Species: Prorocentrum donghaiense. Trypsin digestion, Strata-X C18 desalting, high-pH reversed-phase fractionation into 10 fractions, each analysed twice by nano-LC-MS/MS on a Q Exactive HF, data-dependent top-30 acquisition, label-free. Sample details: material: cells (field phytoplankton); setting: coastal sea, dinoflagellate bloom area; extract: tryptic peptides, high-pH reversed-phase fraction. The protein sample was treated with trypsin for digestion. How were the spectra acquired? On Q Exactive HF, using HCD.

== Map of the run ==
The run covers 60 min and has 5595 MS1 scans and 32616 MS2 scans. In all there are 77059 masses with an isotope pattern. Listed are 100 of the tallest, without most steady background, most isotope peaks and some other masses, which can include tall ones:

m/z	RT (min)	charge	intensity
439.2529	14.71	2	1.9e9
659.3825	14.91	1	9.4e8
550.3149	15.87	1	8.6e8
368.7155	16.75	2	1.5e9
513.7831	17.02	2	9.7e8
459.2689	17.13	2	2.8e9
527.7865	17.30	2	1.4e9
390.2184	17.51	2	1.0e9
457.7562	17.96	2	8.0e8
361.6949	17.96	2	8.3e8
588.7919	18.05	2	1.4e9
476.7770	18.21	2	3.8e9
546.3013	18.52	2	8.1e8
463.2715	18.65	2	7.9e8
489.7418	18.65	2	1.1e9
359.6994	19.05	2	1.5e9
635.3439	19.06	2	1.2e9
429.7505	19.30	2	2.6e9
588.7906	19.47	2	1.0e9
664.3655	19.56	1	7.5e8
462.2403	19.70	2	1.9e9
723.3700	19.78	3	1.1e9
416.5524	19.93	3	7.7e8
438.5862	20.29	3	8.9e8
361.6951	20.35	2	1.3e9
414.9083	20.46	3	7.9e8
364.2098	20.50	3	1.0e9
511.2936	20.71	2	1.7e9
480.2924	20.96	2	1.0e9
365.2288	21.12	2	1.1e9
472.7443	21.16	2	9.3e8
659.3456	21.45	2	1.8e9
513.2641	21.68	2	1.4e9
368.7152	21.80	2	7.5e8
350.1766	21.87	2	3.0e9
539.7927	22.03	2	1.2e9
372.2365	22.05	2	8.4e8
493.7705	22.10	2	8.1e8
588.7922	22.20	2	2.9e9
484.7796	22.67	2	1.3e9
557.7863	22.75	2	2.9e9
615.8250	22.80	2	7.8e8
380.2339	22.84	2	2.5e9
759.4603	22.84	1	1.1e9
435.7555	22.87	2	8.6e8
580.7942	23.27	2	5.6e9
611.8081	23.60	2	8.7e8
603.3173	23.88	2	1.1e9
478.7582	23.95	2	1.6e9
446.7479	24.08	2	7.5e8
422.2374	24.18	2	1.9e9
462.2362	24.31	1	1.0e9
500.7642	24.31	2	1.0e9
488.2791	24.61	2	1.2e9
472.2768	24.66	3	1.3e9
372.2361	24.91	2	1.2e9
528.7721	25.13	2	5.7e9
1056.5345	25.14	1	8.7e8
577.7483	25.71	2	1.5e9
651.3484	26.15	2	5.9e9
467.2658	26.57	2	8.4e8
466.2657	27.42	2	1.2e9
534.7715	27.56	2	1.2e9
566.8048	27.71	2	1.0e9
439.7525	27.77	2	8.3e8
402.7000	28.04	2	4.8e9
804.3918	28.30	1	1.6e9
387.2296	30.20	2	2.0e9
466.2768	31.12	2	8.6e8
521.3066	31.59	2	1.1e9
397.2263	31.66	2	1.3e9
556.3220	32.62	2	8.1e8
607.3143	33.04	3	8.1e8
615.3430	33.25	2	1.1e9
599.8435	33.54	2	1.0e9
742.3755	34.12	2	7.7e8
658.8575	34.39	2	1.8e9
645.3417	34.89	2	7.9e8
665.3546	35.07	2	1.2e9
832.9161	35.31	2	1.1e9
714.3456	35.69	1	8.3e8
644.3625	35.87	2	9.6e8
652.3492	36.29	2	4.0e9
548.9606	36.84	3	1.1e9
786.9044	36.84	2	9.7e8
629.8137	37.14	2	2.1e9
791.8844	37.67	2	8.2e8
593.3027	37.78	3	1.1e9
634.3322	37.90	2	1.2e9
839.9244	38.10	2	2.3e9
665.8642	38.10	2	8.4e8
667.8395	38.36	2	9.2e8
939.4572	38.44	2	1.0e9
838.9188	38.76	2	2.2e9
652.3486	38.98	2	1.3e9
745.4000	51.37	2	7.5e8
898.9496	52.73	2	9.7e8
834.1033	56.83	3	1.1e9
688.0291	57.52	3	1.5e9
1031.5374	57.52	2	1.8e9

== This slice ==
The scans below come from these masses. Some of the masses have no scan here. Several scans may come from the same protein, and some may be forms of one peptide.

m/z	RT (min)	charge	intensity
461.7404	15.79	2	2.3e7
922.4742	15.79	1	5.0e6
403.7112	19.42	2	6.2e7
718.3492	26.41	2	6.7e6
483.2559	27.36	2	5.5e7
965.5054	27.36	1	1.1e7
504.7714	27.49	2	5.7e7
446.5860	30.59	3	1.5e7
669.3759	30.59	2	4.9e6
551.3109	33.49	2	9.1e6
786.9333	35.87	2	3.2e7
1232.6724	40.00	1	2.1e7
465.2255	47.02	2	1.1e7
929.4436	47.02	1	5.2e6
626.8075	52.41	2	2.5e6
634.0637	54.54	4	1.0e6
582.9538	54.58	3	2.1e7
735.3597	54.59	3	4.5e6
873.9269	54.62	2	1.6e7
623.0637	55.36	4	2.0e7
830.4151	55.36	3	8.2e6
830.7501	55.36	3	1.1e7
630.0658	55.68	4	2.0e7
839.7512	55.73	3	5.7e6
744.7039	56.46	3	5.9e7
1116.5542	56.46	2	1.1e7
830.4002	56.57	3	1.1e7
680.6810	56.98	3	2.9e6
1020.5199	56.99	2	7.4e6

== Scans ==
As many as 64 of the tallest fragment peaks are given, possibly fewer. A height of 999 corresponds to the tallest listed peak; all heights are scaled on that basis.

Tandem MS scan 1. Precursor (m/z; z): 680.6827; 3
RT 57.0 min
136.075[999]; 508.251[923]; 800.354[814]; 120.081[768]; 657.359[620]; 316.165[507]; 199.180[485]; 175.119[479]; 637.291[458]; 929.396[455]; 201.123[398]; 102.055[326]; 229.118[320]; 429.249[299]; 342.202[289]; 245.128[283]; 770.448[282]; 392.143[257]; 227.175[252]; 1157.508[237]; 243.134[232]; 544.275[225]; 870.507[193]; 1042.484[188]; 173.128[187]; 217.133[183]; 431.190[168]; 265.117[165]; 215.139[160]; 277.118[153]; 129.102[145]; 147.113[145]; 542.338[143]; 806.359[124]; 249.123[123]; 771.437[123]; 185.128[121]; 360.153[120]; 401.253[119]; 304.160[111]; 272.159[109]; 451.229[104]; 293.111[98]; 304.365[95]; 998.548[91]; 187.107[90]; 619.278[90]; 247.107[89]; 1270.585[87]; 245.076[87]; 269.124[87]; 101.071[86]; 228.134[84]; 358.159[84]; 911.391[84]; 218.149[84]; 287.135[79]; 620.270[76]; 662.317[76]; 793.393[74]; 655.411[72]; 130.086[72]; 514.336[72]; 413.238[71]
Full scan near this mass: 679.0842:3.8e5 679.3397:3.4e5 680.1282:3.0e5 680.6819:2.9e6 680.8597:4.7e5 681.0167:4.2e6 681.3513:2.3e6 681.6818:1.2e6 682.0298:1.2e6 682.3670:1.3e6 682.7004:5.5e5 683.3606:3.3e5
Putative peptide: LLDPFALLDLEYEGFER
Probability: 0.99
Source protein: SPX domain-containing protein (PCOR1329_LOCUS18832, A0ABN9RAR4, Prorocentrum cordatum)
Interpreted peaks: [(175.12, "y1"), (304.16, "y2"), (451.23, "y3"), (508.25, "y4"), (637.29, "y5"), (800.35, "y6"), (929.40, "y7"), (1042.48, "y8"), (1157.51, "y9"), (1270.59, "y10"), (227.18, "b2"), (342.20, "b3"), (657.36, "b6"), (770.45, "b7"), (998.55, "b9"), (287.14, "y2-NH3"), (619.28, "y5-H2O"), (620.27, "y5-NH3"), (911.39, "y7-H2O"), (199.18, "a2"), (185.13, "AL internal"), (201.12, "LD-CO internal"), (215.14, "LE-CO internal"), (217.13, "PF-CO internal"), (229.12, "LD internal"), (243.13, "LE internal"), (245.13, "PF internal"), (249.12, "FE-CO internal"), (265.12, "EY-CO internal"), (277.12, "FE internal"), (293.11, "EY internal"), (316.17, "PFA internal"), (358.16, "DLE internal"), (360.15, "DPF internal"), (413.24, "ALLD internal"), (429.25, "PFAL internal"), (431.19, "DPFA internal"), (102.06, "imm E"), (120.08, "imm F"), (136.08, "imm Y")]

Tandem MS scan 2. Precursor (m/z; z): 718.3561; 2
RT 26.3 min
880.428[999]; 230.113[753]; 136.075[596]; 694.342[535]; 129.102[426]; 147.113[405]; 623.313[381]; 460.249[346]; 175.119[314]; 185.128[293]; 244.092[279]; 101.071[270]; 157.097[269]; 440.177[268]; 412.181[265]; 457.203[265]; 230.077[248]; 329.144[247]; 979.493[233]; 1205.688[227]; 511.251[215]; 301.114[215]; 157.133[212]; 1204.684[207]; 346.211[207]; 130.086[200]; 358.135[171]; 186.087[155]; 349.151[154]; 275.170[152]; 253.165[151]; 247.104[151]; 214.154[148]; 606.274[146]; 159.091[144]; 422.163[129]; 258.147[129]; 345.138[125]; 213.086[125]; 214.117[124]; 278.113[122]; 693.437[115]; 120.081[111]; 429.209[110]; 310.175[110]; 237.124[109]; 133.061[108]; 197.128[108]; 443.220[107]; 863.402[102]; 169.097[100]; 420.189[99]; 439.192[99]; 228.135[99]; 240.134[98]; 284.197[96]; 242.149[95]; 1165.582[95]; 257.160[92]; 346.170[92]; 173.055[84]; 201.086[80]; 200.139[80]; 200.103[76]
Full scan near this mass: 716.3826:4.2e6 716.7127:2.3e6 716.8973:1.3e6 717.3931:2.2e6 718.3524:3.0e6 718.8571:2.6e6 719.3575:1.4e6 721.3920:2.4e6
Putative peptide: VGGDQVWAYNAQK
Probability: 0.90
Source protein: Reticulocyte-binding protein 2-like a (PCOR1329_LOCUS69283, A0ABN9WQX7, Prorocentrum cordatum)
Interpreted peaks: [(147.11, "y1"), (275.17, "y2"), (346.21, "y3"), (460.25, "y4"), (623.31, "y5"), (694.34, "y6"), (880.43, "y7"), (979.49, "y8"), (157.10, "b2"), (214.12, "b3"), (329.14, "b4"), (457.20, "b5"), (130.09, "y1-NH3"), (257.16, "y2-H2O"), (258.15, "y2-NH3"), (443.22, "y4-NH3"), (863.40, "y7-NH3"), (439.19, "b5-H2O"), (440.18, "b5-NH3"), (129.10, "a2"), (429.21, "a5"), (173.06, "GD internal"), (186.09, "NA internal"), (200.10, "AQ internal"), (200.14, "QV-CO internal"), (228.14, "QV internal"), (230.08, "GGD internal"), (244.09, "DQ internal"), (278.11, "YN internal"), (301.11, "GDQ internal"), (349.15, "AYN internal"), (358.14, "GGDQ internal"), (420.19, "AYNA internal"), (101.07, "imm Q"), (136.08, "imm Y"), (159.09, "imm W")]

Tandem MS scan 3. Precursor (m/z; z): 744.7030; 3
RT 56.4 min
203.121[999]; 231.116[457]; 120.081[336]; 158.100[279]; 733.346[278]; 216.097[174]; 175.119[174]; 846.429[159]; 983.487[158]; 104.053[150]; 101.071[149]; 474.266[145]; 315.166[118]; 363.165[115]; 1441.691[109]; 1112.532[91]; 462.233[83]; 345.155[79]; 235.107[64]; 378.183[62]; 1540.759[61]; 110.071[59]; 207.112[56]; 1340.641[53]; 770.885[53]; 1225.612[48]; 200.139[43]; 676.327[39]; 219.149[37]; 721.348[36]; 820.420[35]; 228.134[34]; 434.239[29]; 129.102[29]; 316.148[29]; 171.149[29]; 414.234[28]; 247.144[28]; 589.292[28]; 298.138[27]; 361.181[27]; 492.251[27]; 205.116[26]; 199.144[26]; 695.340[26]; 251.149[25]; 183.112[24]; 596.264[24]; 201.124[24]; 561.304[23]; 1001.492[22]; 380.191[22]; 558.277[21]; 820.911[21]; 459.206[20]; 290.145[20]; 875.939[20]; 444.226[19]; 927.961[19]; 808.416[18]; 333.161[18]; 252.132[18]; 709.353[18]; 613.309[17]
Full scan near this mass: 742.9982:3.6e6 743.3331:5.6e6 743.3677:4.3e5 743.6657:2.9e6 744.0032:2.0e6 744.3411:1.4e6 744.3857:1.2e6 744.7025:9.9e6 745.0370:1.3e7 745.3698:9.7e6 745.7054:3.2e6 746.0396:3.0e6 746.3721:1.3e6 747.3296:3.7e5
Putative peptide: MVFSQVVTDLEHLGSDLADR
Probability: 0.99
Source protein: VWFA domain-containing protein (PCOR1329_LOCUS14243, A0ABN9QX01, Prorocentrum cordatum)
Interpreted peaks: [(175.12, "y1"), (290.15, "y2"), (361.18, "y3"), (474.27, "y4"), (589.29, "y5"), (676.33, "y6"), (733.35, "y7"), (846.43, "y8"), (983.49, "y9"), (492.25, "y9(2+)"), (1112.53, "y10"), (1225.61, "y11"), (613.31, "y11(2+)"), (1340.64, "y12"), (1441.69, "y13"), (721.35, "y13(2+)"), (1540.76, "y14"), (770.89, "y14(2+)"), (820.42, "y15(2+)"), (927.96, "y17(2+)"), (1001.49, "y18(2+)"), (231.12, "b2"), (378.18, "b3"), (875.94, "y16-NH3(2+)"), (203.12, "a2"), (171.15, "VV-CO internal"), (183.11, "VT-H2O internal"), (199.14, "VV internal"), (200.14, "QV-CO internal"), (201.12, "VT internal"), (207.11, "FS-CO internal"), (216.10, "SQ internal"), (219.15, "VF-CO internal"), (228.13, "QV internal"), (235.11, "FS internal"), (247.14, "VF internal"), (251.15, "HL internal"), (298.14, "VTD-H2O internal"), (315.17, "SQV internal"), (316.15, "VTD internal"), (345.16, "FSQ-H2O internal"), (363.17, "FSQ internal"), (380.19, "LEH internal"), (414.23, "SQVV internal"), (459.21, "TDLE internal"), (462.23, "VFSQ internal"), (101.07, "imm Q"), (104.05, "imm M"), (110.07, "imm H"), (120.08, "imm F")]

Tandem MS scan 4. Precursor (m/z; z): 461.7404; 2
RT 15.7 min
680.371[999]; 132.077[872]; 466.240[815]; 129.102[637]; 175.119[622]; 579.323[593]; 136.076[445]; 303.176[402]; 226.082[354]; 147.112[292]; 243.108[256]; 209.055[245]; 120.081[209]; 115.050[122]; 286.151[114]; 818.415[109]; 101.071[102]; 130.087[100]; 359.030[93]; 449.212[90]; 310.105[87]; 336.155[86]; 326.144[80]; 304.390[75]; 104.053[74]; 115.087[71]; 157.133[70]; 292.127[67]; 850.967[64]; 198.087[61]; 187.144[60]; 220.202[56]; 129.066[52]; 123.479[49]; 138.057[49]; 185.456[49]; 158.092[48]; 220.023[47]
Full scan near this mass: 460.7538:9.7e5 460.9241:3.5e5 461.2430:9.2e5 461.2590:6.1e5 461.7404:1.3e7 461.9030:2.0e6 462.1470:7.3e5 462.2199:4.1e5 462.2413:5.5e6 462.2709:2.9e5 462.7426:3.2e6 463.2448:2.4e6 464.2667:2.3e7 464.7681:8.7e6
Putative peptide: NQTLYQR
Probability: 0.99
Source protein: phosphopyruvate hydratase (PCOR1329_LOCUS71909, A0ABN9X2B4, Prorocentrum cordatum)
Interpreted peaks: [(175.12, "y1"), (303.18, "y2"), (466.24, "y3"), (579.32, "y4"), (680.37, "y5"), (243.11, "b2"), (158.09, "y1-NH3"), (286.15, "y2-NH3"), (449.21, "y3-NH3"), (226.08, "b2-NH3"), (326.14, "b3-H2O"), (292.13, "YQ internal"), (101.07, "imm Q"), (136.08, "imm Y")]

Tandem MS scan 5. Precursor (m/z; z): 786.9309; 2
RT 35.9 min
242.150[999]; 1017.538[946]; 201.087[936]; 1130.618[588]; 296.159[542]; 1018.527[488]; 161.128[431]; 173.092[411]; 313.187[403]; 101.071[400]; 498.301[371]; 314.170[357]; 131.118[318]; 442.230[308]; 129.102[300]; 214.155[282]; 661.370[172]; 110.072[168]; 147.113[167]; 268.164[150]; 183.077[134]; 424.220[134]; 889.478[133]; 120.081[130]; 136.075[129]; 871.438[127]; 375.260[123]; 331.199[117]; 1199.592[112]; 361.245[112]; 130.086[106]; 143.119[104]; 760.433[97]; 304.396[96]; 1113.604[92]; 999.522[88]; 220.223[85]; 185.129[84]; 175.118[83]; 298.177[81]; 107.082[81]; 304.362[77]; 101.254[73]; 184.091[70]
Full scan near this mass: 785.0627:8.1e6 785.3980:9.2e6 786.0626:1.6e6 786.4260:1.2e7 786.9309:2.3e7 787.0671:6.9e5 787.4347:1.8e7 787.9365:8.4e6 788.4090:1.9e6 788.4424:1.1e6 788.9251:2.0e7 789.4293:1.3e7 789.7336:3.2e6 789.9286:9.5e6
Putative peptide: EALQIGAEVYHTLK selected as M+1
Probability: 0.99
Source protein: phosphopyruvate hydratase (PCOR1329_LOCUS71909, A0ABN9X2B4, Prorocentrum cordatum)
Interpreted peaks: [(147.11, "y1"), (361.25, "y3"), (498.30, "y4"), (661.37, "y5"), (760.43, "y6"), (889.48, "y7"), (1017.54, "y9"), (1130.62, "y10"), (201.09, "b2"), (314.17, "b3"), (442.23, "b4"), (129.10, "y1-H2O"), (130.09, "y1-NH3"), (999.52, "y9-H2O"), (1113.60, "y10-NH3"), (183.08, "b2-H2O"), (296.16, "b3-H2O"), (424.22, "b4-H2O"), (173.09, "a2"), (185.13, "AL internal"), (214.16, "LQ-CO internal"), (242.15, "LQ internal"), (313.19, "ALQ internal"), (101.07, "imm Q"), (110.07, "imm H"), (136.08, "imm Y")]

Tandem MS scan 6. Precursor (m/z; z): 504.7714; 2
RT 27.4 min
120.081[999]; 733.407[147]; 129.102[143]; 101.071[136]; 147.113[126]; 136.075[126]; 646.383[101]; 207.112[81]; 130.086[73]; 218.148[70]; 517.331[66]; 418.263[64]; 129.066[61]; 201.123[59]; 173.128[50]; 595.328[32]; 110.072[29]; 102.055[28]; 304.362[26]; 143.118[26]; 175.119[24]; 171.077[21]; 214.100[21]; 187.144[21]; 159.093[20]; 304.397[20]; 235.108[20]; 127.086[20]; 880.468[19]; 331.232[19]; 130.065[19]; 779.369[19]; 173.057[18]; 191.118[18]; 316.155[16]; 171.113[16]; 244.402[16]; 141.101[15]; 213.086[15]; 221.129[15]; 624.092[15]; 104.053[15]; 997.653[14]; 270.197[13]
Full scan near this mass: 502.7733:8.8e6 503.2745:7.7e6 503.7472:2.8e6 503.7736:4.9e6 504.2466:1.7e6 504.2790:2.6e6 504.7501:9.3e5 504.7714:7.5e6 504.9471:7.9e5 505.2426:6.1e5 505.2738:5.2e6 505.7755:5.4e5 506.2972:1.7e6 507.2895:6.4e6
Putative peptide: QFSEVSLAK
Probability: 0.99
Source protein: VWFA domain-containing protein (PCOR1329_LOCUS14243, A0ABN9QX01, Prorocentrum cordatum)
Interpreted peaks: [(147.11, "y1"), (218.15, "y2"), (331.23, "y3"), (418.26, "y4"), (517.33, "y5"), (733.41, "y7"), (880.47, "y8"), (129.10, "y1-H2O"), (130.09, "y1-NH3"), (201.12, "y2-NH3"), (101.07, "a1"), (207.11, "FS-CO internal"), (235.11, "FS internal"), (102.06, "imm E"), (120.08, "imm F")]

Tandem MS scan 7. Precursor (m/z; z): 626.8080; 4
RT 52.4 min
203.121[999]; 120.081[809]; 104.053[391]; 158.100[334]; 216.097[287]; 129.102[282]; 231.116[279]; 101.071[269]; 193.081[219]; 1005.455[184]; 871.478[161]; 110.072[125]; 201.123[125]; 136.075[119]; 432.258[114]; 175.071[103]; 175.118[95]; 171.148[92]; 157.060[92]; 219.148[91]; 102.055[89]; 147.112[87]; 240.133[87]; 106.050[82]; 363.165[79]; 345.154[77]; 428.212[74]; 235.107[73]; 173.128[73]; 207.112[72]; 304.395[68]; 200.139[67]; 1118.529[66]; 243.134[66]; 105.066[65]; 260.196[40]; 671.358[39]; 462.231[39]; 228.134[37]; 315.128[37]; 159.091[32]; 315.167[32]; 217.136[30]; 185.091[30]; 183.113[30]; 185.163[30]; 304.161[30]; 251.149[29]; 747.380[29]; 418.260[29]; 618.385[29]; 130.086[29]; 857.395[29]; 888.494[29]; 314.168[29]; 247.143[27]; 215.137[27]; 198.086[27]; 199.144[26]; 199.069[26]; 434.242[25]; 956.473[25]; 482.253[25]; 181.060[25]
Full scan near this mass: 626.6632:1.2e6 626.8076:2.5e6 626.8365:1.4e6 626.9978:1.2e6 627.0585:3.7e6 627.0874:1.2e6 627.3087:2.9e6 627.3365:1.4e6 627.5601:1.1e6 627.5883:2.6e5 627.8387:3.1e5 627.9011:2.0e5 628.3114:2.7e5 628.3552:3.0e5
Putative peptide: not identified

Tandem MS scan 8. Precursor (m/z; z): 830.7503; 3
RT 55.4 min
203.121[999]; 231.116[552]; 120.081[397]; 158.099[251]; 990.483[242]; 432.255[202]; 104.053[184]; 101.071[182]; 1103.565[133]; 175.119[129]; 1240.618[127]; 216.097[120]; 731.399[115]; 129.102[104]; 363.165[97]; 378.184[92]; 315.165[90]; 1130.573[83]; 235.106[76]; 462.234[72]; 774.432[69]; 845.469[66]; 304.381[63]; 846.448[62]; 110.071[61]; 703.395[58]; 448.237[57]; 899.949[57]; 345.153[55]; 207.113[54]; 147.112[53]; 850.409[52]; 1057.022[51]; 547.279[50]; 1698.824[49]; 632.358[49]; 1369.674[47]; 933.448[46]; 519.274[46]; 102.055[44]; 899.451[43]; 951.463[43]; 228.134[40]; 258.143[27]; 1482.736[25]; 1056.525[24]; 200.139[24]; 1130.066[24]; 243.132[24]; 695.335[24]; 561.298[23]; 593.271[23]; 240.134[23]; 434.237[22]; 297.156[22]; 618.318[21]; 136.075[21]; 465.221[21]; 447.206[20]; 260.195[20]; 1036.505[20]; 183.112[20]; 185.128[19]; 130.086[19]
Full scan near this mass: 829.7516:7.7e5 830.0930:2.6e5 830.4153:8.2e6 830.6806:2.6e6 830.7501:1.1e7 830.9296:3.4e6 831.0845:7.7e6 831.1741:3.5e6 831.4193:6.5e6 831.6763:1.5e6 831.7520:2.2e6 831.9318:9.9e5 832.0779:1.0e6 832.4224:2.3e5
Putative peptide: MVFSQVVTDLEHLGSDLADKER selected as M+1
Probability: 0.99
Source protein: a variant or close relative of VWFA domain-containing protein (PCOR1329_LOCUS14243, A0ABN9QX01, Prorocentrum cordatum)
Interpreted peaks: [(175.12, "y1"), (432.26, "y3"), (547.28, "y4"), (618.32, "y5"), (731.40, "y6"), (846.45, "y7"), (933.45, "y8"), (990.48, "y9"), (1103.57, "y10"), (1240.62, "y11"), (1369.67, "y12"), (1482.74, "y13"), (1698.82, "y15"), (899.45, "y16(2+)"), (1056.53, "y19(2+)"), (1130.07, "y20(2+)"), (231.12, "b2"), (378.18, "b3"), (465.22, "b4"), (593.27, "b5"), (447.21, "b4-H2O"), (203.12, "a2"), (185.13, "LA internal"), (200.14, "QV-CO internal"), (207.11, "FS-CO internal"), (216.10, "SQ internal"), (228.13, "QV internal"), (235.11, "FS internal"), (240.13, "KE-H2O internal"), (243.13, "LE internal"), (258.14, "KE internal"), (297.16, "SQV-H2O internal"), (315.17, "SQV internal"), (345.15, "FSQ-H2O internal"), (363.17, "FSQ internal"), (462.23, "VFSQ internal"), (101.07, "imm Q"), (102.06, "imm E"), (104.05, "imm M"), (110.07, "imm H"), (120.08, "imm F"), (899.95, "y16(2+) isotope"), (1057.02, "y19(2+) isotope"), (1130.57, "y20(2+) isotope")]

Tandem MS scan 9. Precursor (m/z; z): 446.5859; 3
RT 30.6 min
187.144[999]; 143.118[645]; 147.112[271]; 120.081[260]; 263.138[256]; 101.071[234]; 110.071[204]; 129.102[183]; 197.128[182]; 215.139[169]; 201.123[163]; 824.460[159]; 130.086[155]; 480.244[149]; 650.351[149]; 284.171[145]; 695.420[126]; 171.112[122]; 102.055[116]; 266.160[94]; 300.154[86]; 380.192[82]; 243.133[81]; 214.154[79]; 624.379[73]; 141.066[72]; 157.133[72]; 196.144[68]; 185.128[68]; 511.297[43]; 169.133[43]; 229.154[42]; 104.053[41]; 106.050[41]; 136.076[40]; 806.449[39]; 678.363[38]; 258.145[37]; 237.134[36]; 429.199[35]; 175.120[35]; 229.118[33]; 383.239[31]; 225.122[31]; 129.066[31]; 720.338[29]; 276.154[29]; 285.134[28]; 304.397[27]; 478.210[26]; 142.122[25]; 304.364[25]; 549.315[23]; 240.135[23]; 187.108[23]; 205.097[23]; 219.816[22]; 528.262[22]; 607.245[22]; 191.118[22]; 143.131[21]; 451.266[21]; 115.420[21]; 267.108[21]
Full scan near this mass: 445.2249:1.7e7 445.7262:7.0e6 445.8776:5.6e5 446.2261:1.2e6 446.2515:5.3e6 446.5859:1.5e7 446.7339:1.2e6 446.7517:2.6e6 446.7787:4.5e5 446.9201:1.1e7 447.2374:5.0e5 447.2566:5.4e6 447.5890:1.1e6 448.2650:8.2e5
Putative peptide: TLADIEAIQVHK
Probability: 0.99
Source protein: SPX domain-containing protein (PCOR1329_LOCUS18832, A0ABN9RAR4, Prorocentrum cordatum)
Interpreted peaks: [(147.11, "y1"), (284.17, "y2"), (383.24, "y3"), (511.30, "y4"), (624.38, "y5"), (695.42, "y6"), (824.46, "y7"), (215.14, "b2"), (129.10, "y1-H2O"), (130.09, "y1-NH3"), (266.16, "y2-H2O"), (806.45, "y7-H2O"), (197.13, "b2-H2O"), (187.14, "a2"), (300.15, "LAD internal"), (429.20, "ADIE internal"), (101.07, "imm Q"), (102.06, "imm E"), (110.07, "imm H")]

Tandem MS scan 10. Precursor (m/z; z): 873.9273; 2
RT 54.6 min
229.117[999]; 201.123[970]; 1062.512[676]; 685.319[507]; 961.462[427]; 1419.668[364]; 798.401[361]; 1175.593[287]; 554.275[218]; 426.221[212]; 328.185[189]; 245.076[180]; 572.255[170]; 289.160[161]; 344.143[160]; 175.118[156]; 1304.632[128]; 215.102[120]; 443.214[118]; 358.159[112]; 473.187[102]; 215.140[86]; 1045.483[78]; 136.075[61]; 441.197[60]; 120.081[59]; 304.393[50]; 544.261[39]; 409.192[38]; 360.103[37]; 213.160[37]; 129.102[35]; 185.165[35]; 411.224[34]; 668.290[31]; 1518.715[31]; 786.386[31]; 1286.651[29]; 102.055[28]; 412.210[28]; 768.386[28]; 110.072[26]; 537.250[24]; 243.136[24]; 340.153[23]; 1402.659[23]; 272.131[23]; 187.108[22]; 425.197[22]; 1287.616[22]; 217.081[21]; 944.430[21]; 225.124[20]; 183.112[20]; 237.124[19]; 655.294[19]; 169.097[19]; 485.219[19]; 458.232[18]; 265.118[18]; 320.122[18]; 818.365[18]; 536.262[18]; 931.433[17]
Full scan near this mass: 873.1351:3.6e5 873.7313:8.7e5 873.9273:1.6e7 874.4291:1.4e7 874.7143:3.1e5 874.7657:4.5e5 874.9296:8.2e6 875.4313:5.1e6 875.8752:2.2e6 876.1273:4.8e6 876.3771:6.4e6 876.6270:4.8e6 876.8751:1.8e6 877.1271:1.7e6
Putative peptide: DLVDELTYIMQHNR
Probability: 0.99
Source protein: VWFA domain-containing protein (PCOR1329_LOCUS14243, A0ABN9QX01, Prorocentrum cordatum)
Interpreted peaks: [(175.12, "y1"), (289.16, "y2"), (426.22, "y3"), (554.28, "y4"), (685.32, "y5"), (798.40, "y6"), (961.46, "y7"), (1062.51, "y8"), (1175.59, "y9"), (1304.63, "y10"), (1419.67, "y11"), (1518.72, "y12"), (229.12, "b2"), (328.19, "b3"), (443.21, "b4"), (572.26, "b5"), (786.39, "b7"), (272.13, "y2-NH3"), (409.19, "y3-NH3"), (537.25, "y4-NH3"), (668.29, "y5-NH3"), (944.43, "y7-NH3"), (1045.48, "y8-NH3"), (1287.62, "y10-NH3"), (425.20, "b4-H2O"), (931.43, "b8-H2O"), (201.12, "a2"), (544.26, "a5"), (185.17, "LV-CO internal"), (187.11, "VD-CO internal"), (213.16, "LV internal"), (215.10, "VD internal"), (215.14, "LT internal"), (217.08, "DE-CO internal"), (237.12, "TY-CO internal"), (245.08, "DE internal"), (265.12, "TY internal"), (344.14, "VDE internal"), (358.16, "DEL internal"), (102.06, "imm E"), (110.07, "imm H"), (136.08, "imm Y")]

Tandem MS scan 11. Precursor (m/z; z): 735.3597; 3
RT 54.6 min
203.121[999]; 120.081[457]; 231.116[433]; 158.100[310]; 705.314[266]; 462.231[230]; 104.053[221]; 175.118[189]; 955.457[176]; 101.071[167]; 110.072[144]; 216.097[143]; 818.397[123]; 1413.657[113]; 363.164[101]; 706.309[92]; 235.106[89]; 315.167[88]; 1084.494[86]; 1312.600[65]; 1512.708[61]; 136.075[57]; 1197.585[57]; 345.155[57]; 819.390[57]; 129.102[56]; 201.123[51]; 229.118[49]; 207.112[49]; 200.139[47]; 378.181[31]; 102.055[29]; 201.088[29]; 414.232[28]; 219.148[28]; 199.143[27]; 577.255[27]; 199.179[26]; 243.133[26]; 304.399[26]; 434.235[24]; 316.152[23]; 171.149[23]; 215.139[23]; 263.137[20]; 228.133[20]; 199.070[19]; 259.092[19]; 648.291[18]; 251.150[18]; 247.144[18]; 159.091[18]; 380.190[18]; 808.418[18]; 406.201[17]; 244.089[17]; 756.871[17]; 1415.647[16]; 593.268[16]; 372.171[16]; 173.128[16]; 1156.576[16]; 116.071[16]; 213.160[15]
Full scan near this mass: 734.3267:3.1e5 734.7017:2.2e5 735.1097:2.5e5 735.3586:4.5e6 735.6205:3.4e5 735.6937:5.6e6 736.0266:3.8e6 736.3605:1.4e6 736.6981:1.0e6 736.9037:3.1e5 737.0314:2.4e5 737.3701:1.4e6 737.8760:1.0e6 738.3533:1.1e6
Putative peptide: MVFSQVVTDLEHLGSDLADQ
Probability: 0.99
Source protein: a variant or close relative of VWFA domain-containing protein (PCOR1329_LOCUS14243, A0ABN9QX01, Prorocentrum cordatum)
Interpreted peaks: [(648.29, "y6"), (705.31, "y7"), (818.40, "y8"), (955.46, "y9"), (1084.49, "y10"), (1197.59, "y11"), (1312.60, "y12"), (1413.66, "y13"), (1512.71, "y14"), (756.87, "y14(2+)"), (231.12, "b2"), (378.18, "b3"), (593.27, "b5"), (244.09, "y2-H2O"), (203.12, "a2"), (173.13, "VT-CO internal"), (201.12, "VT internal"), (216.10, "SQ internal"), (229.12, "DL internal"), (247.14, "VF internal"), (251.15, "HL internal"), (315.17, "SQV internal"), (316.15, "VTD internal"), (101.07, "imm Q"), (102.06, "imm E"), (104.05, "imm M"), (110.07, "imm H"), (120.08, "imm F")]

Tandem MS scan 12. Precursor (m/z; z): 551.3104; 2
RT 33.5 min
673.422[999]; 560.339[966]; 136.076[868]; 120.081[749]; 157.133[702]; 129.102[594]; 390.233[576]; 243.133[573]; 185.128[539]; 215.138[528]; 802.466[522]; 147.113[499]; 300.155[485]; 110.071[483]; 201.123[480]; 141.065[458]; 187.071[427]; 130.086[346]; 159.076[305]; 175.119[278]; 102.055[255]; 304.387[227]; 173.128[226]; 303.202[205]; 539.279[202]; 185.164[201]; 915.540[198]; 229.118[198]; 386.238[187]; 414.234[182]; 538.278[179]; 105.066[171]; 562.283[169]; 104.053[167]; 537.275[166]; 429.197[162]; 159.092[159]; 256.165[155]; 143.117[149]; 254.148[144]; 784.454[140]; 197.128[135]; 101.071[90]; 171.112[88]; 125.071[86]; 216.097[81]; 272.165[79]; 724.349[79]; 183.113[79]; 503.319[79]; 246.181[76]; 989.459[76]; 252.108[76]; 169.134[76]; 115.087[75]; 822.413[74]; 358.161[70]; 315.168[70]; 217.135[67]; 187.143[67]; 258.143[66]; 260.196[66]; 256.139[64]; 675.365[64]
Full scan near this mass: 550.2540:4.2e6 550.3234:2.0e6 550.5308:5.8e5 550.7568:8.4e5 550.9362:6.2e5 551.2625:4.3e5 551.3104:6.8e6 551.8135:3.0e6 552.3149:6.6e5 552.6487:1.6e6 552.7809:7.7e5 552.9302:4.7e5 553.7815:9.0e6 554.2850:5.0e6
Putative peptide: ADLELGISGVK
Probability: 0.99
Source protein: Uncharacterized protein (PCOR1329_LOCUS7804, A0ABN9Q115, Prorocentrum cordatum)
Interpreted peaks: [(147.11, "y1"), (246.18, "y2"), (303.20, "y3"), (390.23, "y4"), (503.32, "y5"), (560.34, "y6"), (673.42, "y7"), (802.47, "y8"), (187.07, "b2"), (300.16, "b3"), (429.20, "b4"), (129.10, "y1-H2O"), (130.09, "y1-NH3"), (784.45, "y8-H2O"), (159.08, "a2"), (258.14, "GIS internal"), (315.17, "GISG internal"), (358.16, "DLE internal"), (102.06, "imm E")]

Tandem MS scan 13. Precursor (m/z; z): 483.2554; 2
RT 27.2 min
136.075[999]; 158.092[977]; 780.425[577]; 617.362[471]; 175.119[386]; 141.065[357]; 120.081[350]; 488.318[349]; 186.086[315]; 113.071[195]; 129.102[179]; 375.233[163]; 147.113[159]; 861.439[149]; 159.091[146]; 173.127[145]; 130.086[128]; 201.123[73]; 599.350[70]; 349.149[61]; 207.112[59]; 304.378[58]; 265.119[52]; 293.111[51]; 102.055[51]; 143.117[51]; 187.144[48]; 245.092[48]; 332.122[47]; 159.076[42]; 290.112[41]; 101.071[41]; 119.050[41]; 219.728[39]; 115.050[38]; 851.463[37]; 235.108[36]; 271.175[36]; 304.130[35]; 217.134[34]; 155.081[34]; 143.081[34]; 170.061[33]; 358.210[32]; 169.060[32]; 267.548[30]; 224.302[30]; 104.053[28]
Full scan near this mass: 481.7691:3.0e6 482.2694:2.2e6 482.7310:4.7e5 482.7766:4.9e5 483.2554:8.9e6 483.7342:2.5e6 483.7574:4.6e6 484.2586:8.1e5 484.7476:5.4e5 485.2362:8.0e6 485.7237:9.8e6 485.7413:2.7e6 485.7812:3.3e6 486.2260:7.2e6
Putative peptide: NAYELSLR
Probability: 0.99
Source protein: VWFA domain-containing protein (PCOR1329_LOCUS14243, A0ABN9QX01, Prorocentrum cordatum)
Interpreted peaks: [(175.12, "y1"), (375.23, "y3"), (488.32, "y4"), (617.36, "y5"), (780.43, "y6"), (851.46, "y7"), (186.09, "b2"), (349.15, "b3"), (271.18, "y2-NH3"), (358.21, "y3-NH3"), (599.35, "y5-H2O"), (169.06, "b2-NH3"), (332.12, "b3-NH3"), (158.09, "a2"), (173.13, "LS-CO internal"), (201.12, "LS internal"), (207.11, "AY-CO internal"), (235.11, "AY internal"), (265.12, "YE-CO internal"), (293.11, "YE internal"), (102.06, "imm E"), (136.08, "imm Y")]

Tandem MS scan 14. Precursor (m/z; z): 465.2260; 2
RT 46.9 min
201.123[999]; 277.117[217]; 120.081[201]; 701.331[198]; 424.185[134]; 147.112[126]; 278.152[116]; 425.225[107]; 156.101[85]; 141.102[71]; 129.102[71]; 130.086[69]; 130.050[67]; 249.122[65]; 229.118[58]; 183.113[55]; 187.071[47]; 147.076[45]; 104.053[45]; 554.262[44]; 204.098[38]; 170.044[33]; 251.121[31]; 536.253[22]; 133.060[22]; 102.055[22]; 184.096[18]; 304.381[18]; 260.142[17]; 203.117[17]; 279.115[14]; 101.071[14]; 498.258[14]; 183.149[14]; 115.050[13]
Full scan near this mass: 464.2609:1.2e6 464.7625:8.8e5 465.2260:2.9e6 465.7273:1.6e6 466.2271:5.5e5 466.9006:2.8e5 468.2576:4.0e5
Putative peptide: DIFEFMK
Probability: 0.90
Source protein: SPX domain-containing protein (PCOR1329_LOCUS18832, A0ABN9RAR4, Prorocentrum cordatum)
Interpreted peaks: [(147.11, "y1"), (278.15, "y2"), (425.23, "y3"), (554.26, "y4"), (701.33, "y5"), (229.12, "b2"), (129.10, "y1-H2O"), (130.09, "y1-NH3"), (260.14, "y2-H2O"), (536.25, "y4-H2O"), (201.12, "a2"), (249.12, "FE-CO internal"), (251.12, "FM-CO internal"), (277.12, "FE internal"), (279.12, "FM internal"), (424.19, "FEF internal"), (102.06, "imm E"), (104.05, "imm M"), (120.08, "imm F")]

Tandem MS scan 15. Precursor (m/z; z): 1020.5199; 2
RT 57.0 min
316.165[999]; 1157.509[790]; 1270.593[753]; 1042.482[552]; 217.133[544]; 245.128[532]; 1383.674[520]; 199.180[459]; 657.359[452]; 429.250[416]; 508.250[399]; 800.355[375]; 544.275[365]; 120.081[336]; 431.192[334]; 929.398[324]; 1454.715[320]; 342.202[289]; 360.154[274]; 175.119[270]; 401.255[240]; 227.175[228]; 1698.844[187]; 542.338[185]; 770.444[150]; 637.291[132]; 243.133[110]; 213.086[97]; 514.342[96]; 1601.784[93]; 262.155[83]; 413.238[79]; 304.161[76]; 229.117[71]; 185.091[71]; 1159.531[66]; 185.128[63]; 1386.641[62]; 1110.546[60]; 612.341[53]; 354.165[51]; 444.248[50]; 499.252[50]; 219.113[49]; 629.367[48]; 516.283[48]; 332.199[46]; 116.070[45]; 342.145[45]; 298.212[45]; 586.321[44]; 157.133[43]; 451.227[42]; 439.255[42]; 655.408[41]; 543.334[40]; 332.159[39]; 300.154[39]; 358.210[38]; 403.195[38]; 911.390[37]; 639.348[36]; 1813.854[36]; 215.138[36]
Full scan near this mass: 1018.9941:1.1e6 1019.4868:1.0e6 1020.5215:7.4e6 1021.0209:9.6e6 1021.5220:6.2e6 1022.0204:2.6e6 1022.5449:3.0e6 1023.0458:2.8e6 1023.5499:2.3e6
Same neutral mass as scan 1, at another charge and at about the same time. The peaks in common include scan 1's y3, y4, y5, y6, y7, y8, y9 and y10.
Putative peptide: LLDPFALLDLEYEGFER
Probability: 0.99
Source protein: SPX domain-containing protein (PCOR1329_LOCUS18832, A0ABN9RAR4, Prorocentrum cordatum)
Interpreted peaks: [(175.12, "y1"), (304.16, "y2"), (451.23, "y3"), (508.25, "y4"), (637.29, "y5"), (800.36, "y6"), (929.40, "y7"), (1042.48, "y8"), (1157.51, "y9"), (1270.59, "y10"), (1383.67, "y11"), (1454.72, "y12"), (1601.78, "y13"), (1698.84, "y14"), (1813.85, "y15"), (227.18, "b2"), (342.20, "b3"), (439.26, "b4"), (586.32, "b5"), (657.36, "b6"), (770.44, "b7"), (911.39, "y7-H2O"), (639.35, "b6-H2O"), (199.18, "a2"), (629.37, "a6"), (157.13, "AL-CO internal"), (185.09, "DP-CO internal"), (185.13, "AL internal"), (213.09, "DP internal"), (215.14, "LE-CO internal"), (217.13, "PF-CO internal"), (219.11, "FA internal"), (229.12, "LD internal"), (243.13, "LE internal"), (245.13, "PF internal"), (298.21, "ALL internal"), (316.17, "PFA internal"), (332.20, "FAL internal"), (360.15, "DPF internal"), (413.24, "ALLD internal"), (429.25, "PFAL internal"), (431.19, "DPFA internal"), (120.08, "imm F")]

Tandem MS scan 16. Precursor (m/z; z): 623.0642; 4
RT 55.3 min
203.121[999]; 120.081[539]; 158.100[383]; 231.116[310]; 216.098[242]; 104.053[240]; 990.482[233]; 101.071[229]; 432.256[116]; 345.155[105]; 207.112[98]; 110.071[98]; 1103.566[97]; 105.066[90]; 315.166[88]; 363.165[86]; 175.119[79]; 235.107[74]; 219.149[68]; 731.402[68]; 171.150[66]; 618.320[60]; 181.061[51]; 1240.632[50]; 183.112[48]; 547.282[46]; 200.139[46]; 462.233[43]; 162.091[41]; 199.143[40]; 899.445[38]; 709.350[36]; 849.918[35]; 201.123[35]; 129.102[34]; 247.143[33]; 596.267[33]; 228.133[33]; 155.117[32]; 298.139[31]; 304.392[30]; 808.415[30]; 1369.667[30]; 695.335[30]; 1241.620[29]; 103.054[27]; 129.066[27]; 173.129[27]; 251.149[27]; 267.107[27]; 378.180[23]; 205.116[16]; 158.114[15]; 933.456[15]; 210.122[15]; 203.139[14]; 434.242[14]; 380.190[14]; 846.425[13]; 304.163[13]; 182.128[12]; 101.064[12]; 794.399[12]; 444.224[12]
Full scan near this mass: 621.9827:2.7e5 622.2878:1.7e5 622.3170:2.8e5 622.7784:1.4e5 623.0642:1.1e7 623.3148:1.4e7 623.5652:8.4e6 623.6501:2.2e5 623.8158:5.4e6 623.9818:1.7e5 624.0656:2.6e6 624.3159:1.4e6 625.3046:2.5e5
Putative peptide: MVFSQVVTDLEHLGSDLADKER
Probability: 0.99
Source protein: a variant or close relative of VWFA domain-containing protein (PCOR1329_LOCUS14243, A0ABN9QX01, Prorocentrum cordatum)
Interpreted peaks: [(175.12, "y1"), (304.16, "y2"), (432.26, "y3"), (547.28, "y4"), (618.32, "y5"), (731.40, "y6"), (846.43, "y7"), (933.46, "y8"), (990.48, "y9"), (1103.57, "y10"), (1240.63, "y11"), (1369.67, "y12"), (849.92, "y15(2+)"), (899.45, "y16(2+)"), (231.12, "b2"), (378.18, "b3"), (203.12, "a2"), (171.15, "VV-CO internal"), (173.13, "VT-CO internal"), (183.11, "VT-H2O internal"), (199.14, "VV internal"), (200.14, "QV-CO internal"), (201.12, "VT internal"), (207.11, "FS-CO internal"), (216.10, "SQ internal"), (219.15, "VF-CO internal"), (228.13, "QV internal"), (235.11, "FS internal"), (247.14, "VF internal"), (251.15, "HL internal"), (267.11, "EH internal"), (315.17, "SQV internal"), (345.16, "FSQ-H2O internal"), (363.17, "FSQ internal"), (380.19, "LEH internal"), (462.23, "VFSQ internal"), (101.07, "imm Q"), (104.05, "imm M"), (110.07, "imm H"), (120.08, "imm F")]

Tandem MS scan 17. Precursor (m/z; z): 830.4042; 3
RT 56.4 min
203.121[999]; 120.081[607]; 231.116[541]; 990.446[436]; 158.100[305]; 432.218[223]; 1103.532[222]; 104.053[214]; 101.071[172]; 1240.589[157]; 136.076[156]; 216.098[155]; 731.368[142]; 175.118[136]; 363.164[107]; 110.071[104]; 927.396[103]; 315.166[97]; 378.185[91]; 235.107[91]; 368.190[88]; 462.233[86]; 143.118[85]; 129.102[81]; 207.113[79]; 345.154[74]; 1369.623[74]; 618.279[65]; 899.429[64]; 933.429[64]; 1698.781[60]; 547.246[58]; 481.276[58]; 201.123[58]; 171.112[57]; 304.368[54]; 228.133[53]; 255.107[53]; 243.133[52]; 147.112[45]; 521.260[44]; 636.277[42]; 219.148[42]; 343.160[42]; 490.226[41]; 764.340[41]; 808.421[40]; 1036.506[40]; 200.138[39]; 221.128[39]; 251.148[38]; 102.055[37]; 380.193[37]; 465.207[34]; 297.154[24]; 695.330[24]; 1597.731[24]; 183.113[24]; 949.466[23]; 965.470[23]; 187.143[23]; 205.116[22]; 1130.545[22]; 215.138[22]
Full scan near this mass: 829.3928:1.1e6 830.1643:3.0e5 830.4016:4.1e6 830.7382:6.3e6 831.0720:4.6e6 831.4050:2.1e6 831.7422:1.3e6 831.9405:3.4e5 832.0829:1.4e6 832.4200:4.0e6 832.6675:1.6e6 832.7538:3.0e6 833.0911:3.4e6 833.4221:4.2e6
Against scan 11, the neutral mass is about 285.13 Da heavier. Recurring here: that scan's b2 and b3. Shifted by that mass: that scan's y6 to 933.43 (y8 here), y7 to 990.45 (y9 here), y8 to 1103.53 (y10 here), y9 to 1240.59 (y11 here), y10 to 1369.62 (y12 here).
Putative peptide: MVFSQVVTDLEHLGSDLADQER
Probability: 0.99
Source protein: a variant or close relative of VWFA domain-containing protein (PCOR1329_LOCUS14243, A0ABN9QX01, Prorocentrum cordatum)
Interpreted peaks: [(175.12, "y1"), (432.22, "y3"), (547.25, "y4"), (618.28, "y5"), (731.37, "y6"), (933.43, "y8"), (990.45, "y9"), (1103.53, "y10"), (1240.59, "y11"), (1369.62, "y12"), (1597.73, "y14"), (1698.78, "y15"), (899.43, "y16(2+)"), (231.12, "b2"), (378.19, "b3"), (203.12, "a2"), (143.12, "LG-CO internal"), (171.11, "LG internal"), (183.11, "VT-H2O internal"), (200.14, "QV-CO internal"), (201.12, "VT internal"), (207.11, "FS-CO internal"), (215.14, "LE-CO internal"), (216.10, "SQ internal"), (228.13, "QV internal"), (235.11, "FS internal"), (243.13, "LE internal"), (251.15, "HL internal"), (297.15, "SQV-H2O internal"), (315.17, "SQV internal"), (345.15, "FSQ-H2O internal"), (363.16, "FSQ internal"), (380.19, "LEH internal"), (462.23, "VFSQ internal"), (101.07, "imm Q"), (102.06, "imm E"), (104.05, "imm M"), (110.07, "imm H"), (120.08, "imm F")]

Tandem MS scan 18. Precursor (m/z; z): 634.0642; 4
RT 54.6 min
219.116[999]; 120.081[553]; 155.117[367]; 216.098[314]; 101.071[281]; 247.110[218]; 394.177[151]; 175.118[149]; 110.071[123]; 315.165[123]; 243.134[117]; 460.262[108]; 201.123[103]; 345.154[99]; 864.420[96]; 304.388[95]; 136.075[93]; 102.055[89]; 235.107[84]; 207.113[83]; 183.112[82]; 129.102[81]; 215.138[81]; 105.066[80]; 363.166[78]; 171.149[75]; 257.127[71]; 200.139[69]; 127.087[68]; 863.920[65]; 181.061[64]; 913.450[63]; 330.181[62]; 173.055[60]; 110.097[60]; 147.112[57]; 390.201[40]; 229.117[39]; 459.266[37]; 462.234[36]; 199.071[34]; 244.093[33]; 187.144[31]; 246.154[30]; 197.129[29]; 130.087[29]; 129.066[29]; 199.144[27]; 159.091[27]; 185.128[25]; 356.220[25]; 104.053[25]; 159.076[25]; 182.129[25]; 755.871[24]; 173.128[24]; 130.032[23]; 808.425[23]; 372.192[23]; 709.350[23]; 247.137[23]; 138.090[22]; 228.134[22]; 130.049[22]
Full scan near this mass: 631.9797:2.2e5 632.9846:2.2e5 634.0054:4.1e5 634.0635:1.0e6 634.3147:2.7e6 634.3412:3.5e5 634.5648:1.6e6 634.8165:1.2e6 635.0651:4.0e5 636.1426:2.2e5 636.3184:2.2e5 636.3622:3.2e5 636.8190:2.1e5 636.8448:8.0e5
Putative peptide: M[Oxidation]VFSQVVTDLEHLGSDLADRER
Probability: 0.90
Source protein: VWFA domain-containing protein (PCOR1329_LOCUS14243, A0ABN9QX01, Prorocentrum cordatum)
Interpreted peaks: [(175.12, "y1"), (460.26, "y3"), (863.92, "y15(2+)"), (913.45, "y16(2+)"), (247.11, "b2"), (394.18, "b3"), (183.11, "b2-CH4SO"), (330.18, "b3-CH4SO"), (219.12, "a2"), (171.15, "VV-CO internal"), (173.13, "VT-CO internal"), (185.13, "LA internal"), (199.14, "VV internal"), (200.14, "QV-CO internal"), (201.12, "VT internal"), (207.11, "FS-CO internal"), (215.14, "LE-CO internal"), (216.10, "SQ internal"), (228.13, "QV internal"), (229.12, "DL internal"), (235.11, "FS internal"), (243.13, "LE internal"), (315.17, "SQV internal"), (345.15, "FSQ-H2O internal"), (363.17, "FSQ internal"), (462.23, "VFSQ internal"), (101.07, "imm Q"), (102.06, "imm E"), (104.05, "imm M"), (110.07, "imm H"), (120.08, "imm F"), (864.42, "y15(2+) isotope")]

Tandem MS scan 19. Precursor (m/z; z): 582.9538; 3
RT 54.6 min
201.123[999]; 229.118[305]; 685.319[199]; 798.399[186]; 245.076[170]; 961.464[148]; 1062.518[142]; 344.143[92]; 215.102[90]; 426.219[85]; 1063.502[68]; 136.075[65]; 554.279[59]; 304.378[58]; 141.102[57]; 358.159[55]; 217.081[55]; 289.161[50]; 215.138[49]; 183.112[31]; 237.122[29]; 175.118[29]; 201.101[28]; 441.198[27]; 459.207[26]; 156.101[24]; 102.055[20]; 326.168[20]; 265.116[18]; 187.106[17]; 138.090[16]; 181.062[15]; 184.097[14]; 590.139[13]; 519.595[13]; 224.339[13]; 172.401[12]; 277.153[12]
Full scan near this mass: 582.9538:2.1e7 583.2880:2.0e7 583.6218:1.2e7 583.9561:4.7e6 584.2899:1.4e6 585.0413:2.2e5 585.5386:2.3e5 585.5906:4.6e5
Same neutral mass as scan 10, at another charge and at about the same time. The peaks in common include scan 10's b2, y1, y2, y3, y4, y5, y6 and y7.
Putative peptide: DLVDELTYIMQHNR
Probability: 0.99
Source protein: VWFA domain-containing protein (PCOR1329_LOCUS14243, A0ABN9QX01, Prorocentrum cordatum)
Interpreted peaks: [(175.12, "y1"), (289.16, "y2"), (426.22, "y3"), (554.28, "y4"), (685.32, "y5"), (798.40, "y6"), (961.46, "y7"), (229.12, "b2"), (201.12, "a2"), (187.11, "VD-CO internal"), (215.10, "VD internal"), (215.14, "LT internal"), (217.08, "DE-CO internal"), (237.12, "TY-CO internal"), (245.08, "DE internal"), (265.12, "TY internal"), (277.15, "YI internal"), (344.14, "VDE internal"), (358.16, "DEL internal"), (459.21, "DELT internal"), (102.06, "imm E"), (136.08, "imm Y")]

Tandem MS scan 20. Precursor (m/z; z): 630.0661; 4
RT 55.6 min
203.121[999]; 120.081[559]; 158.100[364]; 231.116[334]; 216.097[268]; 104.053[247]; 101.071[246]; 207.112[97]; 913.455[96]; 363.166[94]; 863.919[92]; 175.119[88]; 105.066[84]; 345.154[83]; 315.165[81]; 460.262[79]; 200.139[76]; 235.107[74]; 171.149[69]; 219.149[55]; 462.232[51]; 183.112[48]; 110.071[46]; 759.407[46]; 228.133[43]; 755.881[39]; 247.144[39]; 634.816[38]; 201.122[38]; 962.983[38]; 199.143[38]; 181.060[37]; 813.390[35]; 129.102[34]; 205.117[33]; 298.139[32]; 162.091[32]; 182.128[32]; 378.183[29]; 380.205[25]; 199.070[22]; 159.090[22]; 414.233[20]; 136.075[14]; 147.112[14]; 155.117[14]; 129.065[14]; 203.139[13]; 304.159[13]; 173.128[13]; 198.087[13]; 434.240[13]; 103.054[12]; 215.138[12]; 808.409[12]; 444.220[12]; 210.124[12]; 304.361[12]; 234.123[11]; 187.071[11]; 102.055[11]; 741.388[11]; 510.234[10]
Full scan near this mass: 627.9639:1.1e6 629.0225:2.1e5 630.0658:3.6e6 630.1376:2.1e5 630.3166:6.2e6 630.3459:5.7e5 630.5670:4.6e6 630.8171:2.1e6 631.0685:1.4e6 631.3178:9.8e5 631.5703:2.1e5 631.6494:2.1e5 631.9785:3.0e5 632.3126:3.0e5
Relative to scan 18, the neutral mass is about 15.99 Da lighter. Recurring here: that scan's y1, y3, y15(2+) and y16(2+). Moved by the same mass: scan 18's b2 to 231.12, b3 to 378.18.
Putative peptide: MVFSQVVTDLEHLGSDLADRER
Probability: 0.99
Source protein: VWFA domain-containing protein (PCOR1329_LOCUS14243, A0ABN9QX01, Prorocentrum cordatum)
Interpreted peaks: [(175.12, "y1"), (304.16, "y2"), (460.26, "y3"), (759.41, "y6"), (380.21, "y6(2+)"), (634.82, "y11(2+)"), (755.88, "y13(2+)"), (813.39, "y14(2+)"), (863.92, "y15(2+)"), (913.46, "y16(2+)"), (962.98, "y17(2+)"), (231.12, "b2"), (378.18, "b3"), (741.39, "y6-H2O"), (203.12, "a2"), (171.15, "VV-CO internal"), (173.13, "VT-CO internal"), (183.11, "VT-H2O internal"), (187.07, "AD internal"), (198.09, "SQ-H2O internal"), (199.14, "VV internal"), (200.14, "QV-CO internal"), (201.12, "VT internal"), (207.11, "FS-CO internal"), (216.10, "SQ internal"), (219.15, "VF-CO internal"), (228.13, "QV internal"), (235.11, "FS internal"), (247.14, "VF internal"), (315.17, "SQV internal"), (345.15, "FSQ-H2O internal"), (363.17, "FSQ internal"), (414.23, "SQVV internal"), (462.23, "VFSQ internal"), (101.07, "imm Q"), (102.06, "imm E"), (104.05, "imm M"), (110.07, "imm H"), (120.08, "imm F")]

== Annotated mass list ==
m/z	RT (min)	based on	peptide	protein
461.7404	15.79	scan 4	NQTLYQR	phosphopyruvate hydratase (A0ABN9X2B4)
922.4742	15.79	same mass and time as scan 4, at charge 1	NQTLYQR	phosphopyruvate hydratase (A0ABN9X2B4)
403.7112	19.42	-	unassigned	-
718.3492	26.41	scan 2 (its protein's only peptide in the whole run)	VGGDQVWAYNAQK	Reticulocyte-binding protein 2-like a (A0ABN9WQX7) (rests on one peptide)
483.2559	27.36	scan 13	NAYELSLR	VWFA domain-containing protein (A0ABN9QX01)
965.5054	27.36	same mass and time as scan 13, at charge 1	NAYELSLR	VWFA domain-containing protein (A0ABN9QX01)
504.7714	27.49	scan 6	QFSEVSLAK	VWFA domain-containing protein (A0ABN9QX01)
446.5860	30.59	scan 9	TLADIEAIQVHK	SPX domain-containing protein (A0ABN9RAR4)
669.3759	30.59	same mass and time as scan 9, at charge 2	TLADIEAIQVHK	SPX domain-containing protein (A0ABN9RAR4)
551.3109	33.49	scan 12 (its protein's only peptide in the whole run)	ADLELGISGVK	Uncharacterized protein (A0ABN9Q115) (rests on one peptide)
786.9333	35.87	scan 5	EALQIGAEVYHTLK selected as M+1	phosphopyruvate hydratase (A0ABN9X2B4)
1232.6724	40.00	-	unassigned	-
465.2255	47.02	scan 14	DIFEFMK	SPX domain-containing protein (A0ABN9RAR4)
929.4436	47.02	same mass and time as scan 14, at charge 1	DIFEFMK	SPX domain-containing protein (A0ABN9RAR4)
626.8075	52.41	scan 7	unassigned	-
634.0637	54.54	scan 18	M[Oxidation]VFSQVVTDLEHLGSDLADRER	VWFA domain-containing protein (A0ABN9QX01)
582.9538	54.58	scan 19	DLVDELTYIMQHNR	VWFA domain-containing protein (A0ABN9QX01)
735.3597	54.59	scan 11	MVFSQVVTDLEHLGSDLADQ	a variant or close relative of VWFA domain-containing protein (A0ABN9QX01)
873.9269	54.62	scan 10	DLVDELTYIMQHNR	VWFA domain-containing protein (A0ABN9QX01)
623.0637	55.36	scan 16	MVFSQVVTDLEHLGSDLADKER	a variant or close relative of VWFA domain-containing protein (A0ABN9QX01)
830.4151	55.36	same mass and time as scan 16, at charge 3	MVFSQVVTDLEHLGSDLADKER	a variant or close relative of VWFA domain-containing protein (A0ABN9QX01)
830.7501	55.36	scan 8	MVFSQVVTDLEHLGSDLADKER selected as M+1	a variant or close relative of VWFA domain-containing protein (A0ABN9QX01)
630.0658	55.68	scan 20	MVFSQVVTDLEHLGSDLADRER	VWFA domain-containing protein (A0ABN9QX01)
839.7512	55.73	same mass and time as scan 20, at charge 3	MVFSQVVTDLEHLGSDLADRER	VWFA domain-containing protein (A0ABN9QX01)
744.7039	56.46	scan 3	MVFSQVVTDLEHLGSDLADR	VWFA domain-containing protein (A0ABN9QX01)
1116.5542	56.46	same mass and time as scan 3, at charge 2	MVFSQVVTDLEHLGSDLADR	VWFA domain-containing protein (A0ABN9QX01)
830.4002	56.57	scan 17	MVFSQVVTDLEHLGSDLADQER	a variant or close relative of VWFA domain-containing protein (A0ABN9QX01)
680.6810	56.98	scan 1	LLDPFALLDLEYEGFER	SPX domain-containing protein (A0ABN9RAR4)
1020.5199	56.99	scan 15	LLDPFALLDLEYEGFER	SPX domain-containing protein (A0ABN9RAR4)

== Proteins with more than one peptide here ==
- Scans 1, 9, 14 and 15: 3 peptides of SPX domain-containing protein (PCOR1329_LOCUS18832, A0ABN9RAR4, Prorocentrum cordatum). These scans cover residues 777-793, 879-885 and 1010-1021 of its 1225 residues.
- Scans 3, 6, 8, 10, 11, 13, 16, 17, 18, 19 and 20: 8 peptides of VWFA domain-containing protein (PCOR1329_LOCUS14243, A0ABN9QX01, Prorocentrum cordatum) or of its close relatives.
- Scans 4 and 5: 2 peptides of phosphopyruvate hydratase (PCOR1329_LOCUS71909, A0ABN9X2B4, Prorocentrum cordatum). These scans cover residues 132-138 and 187-200 of its 355 residues.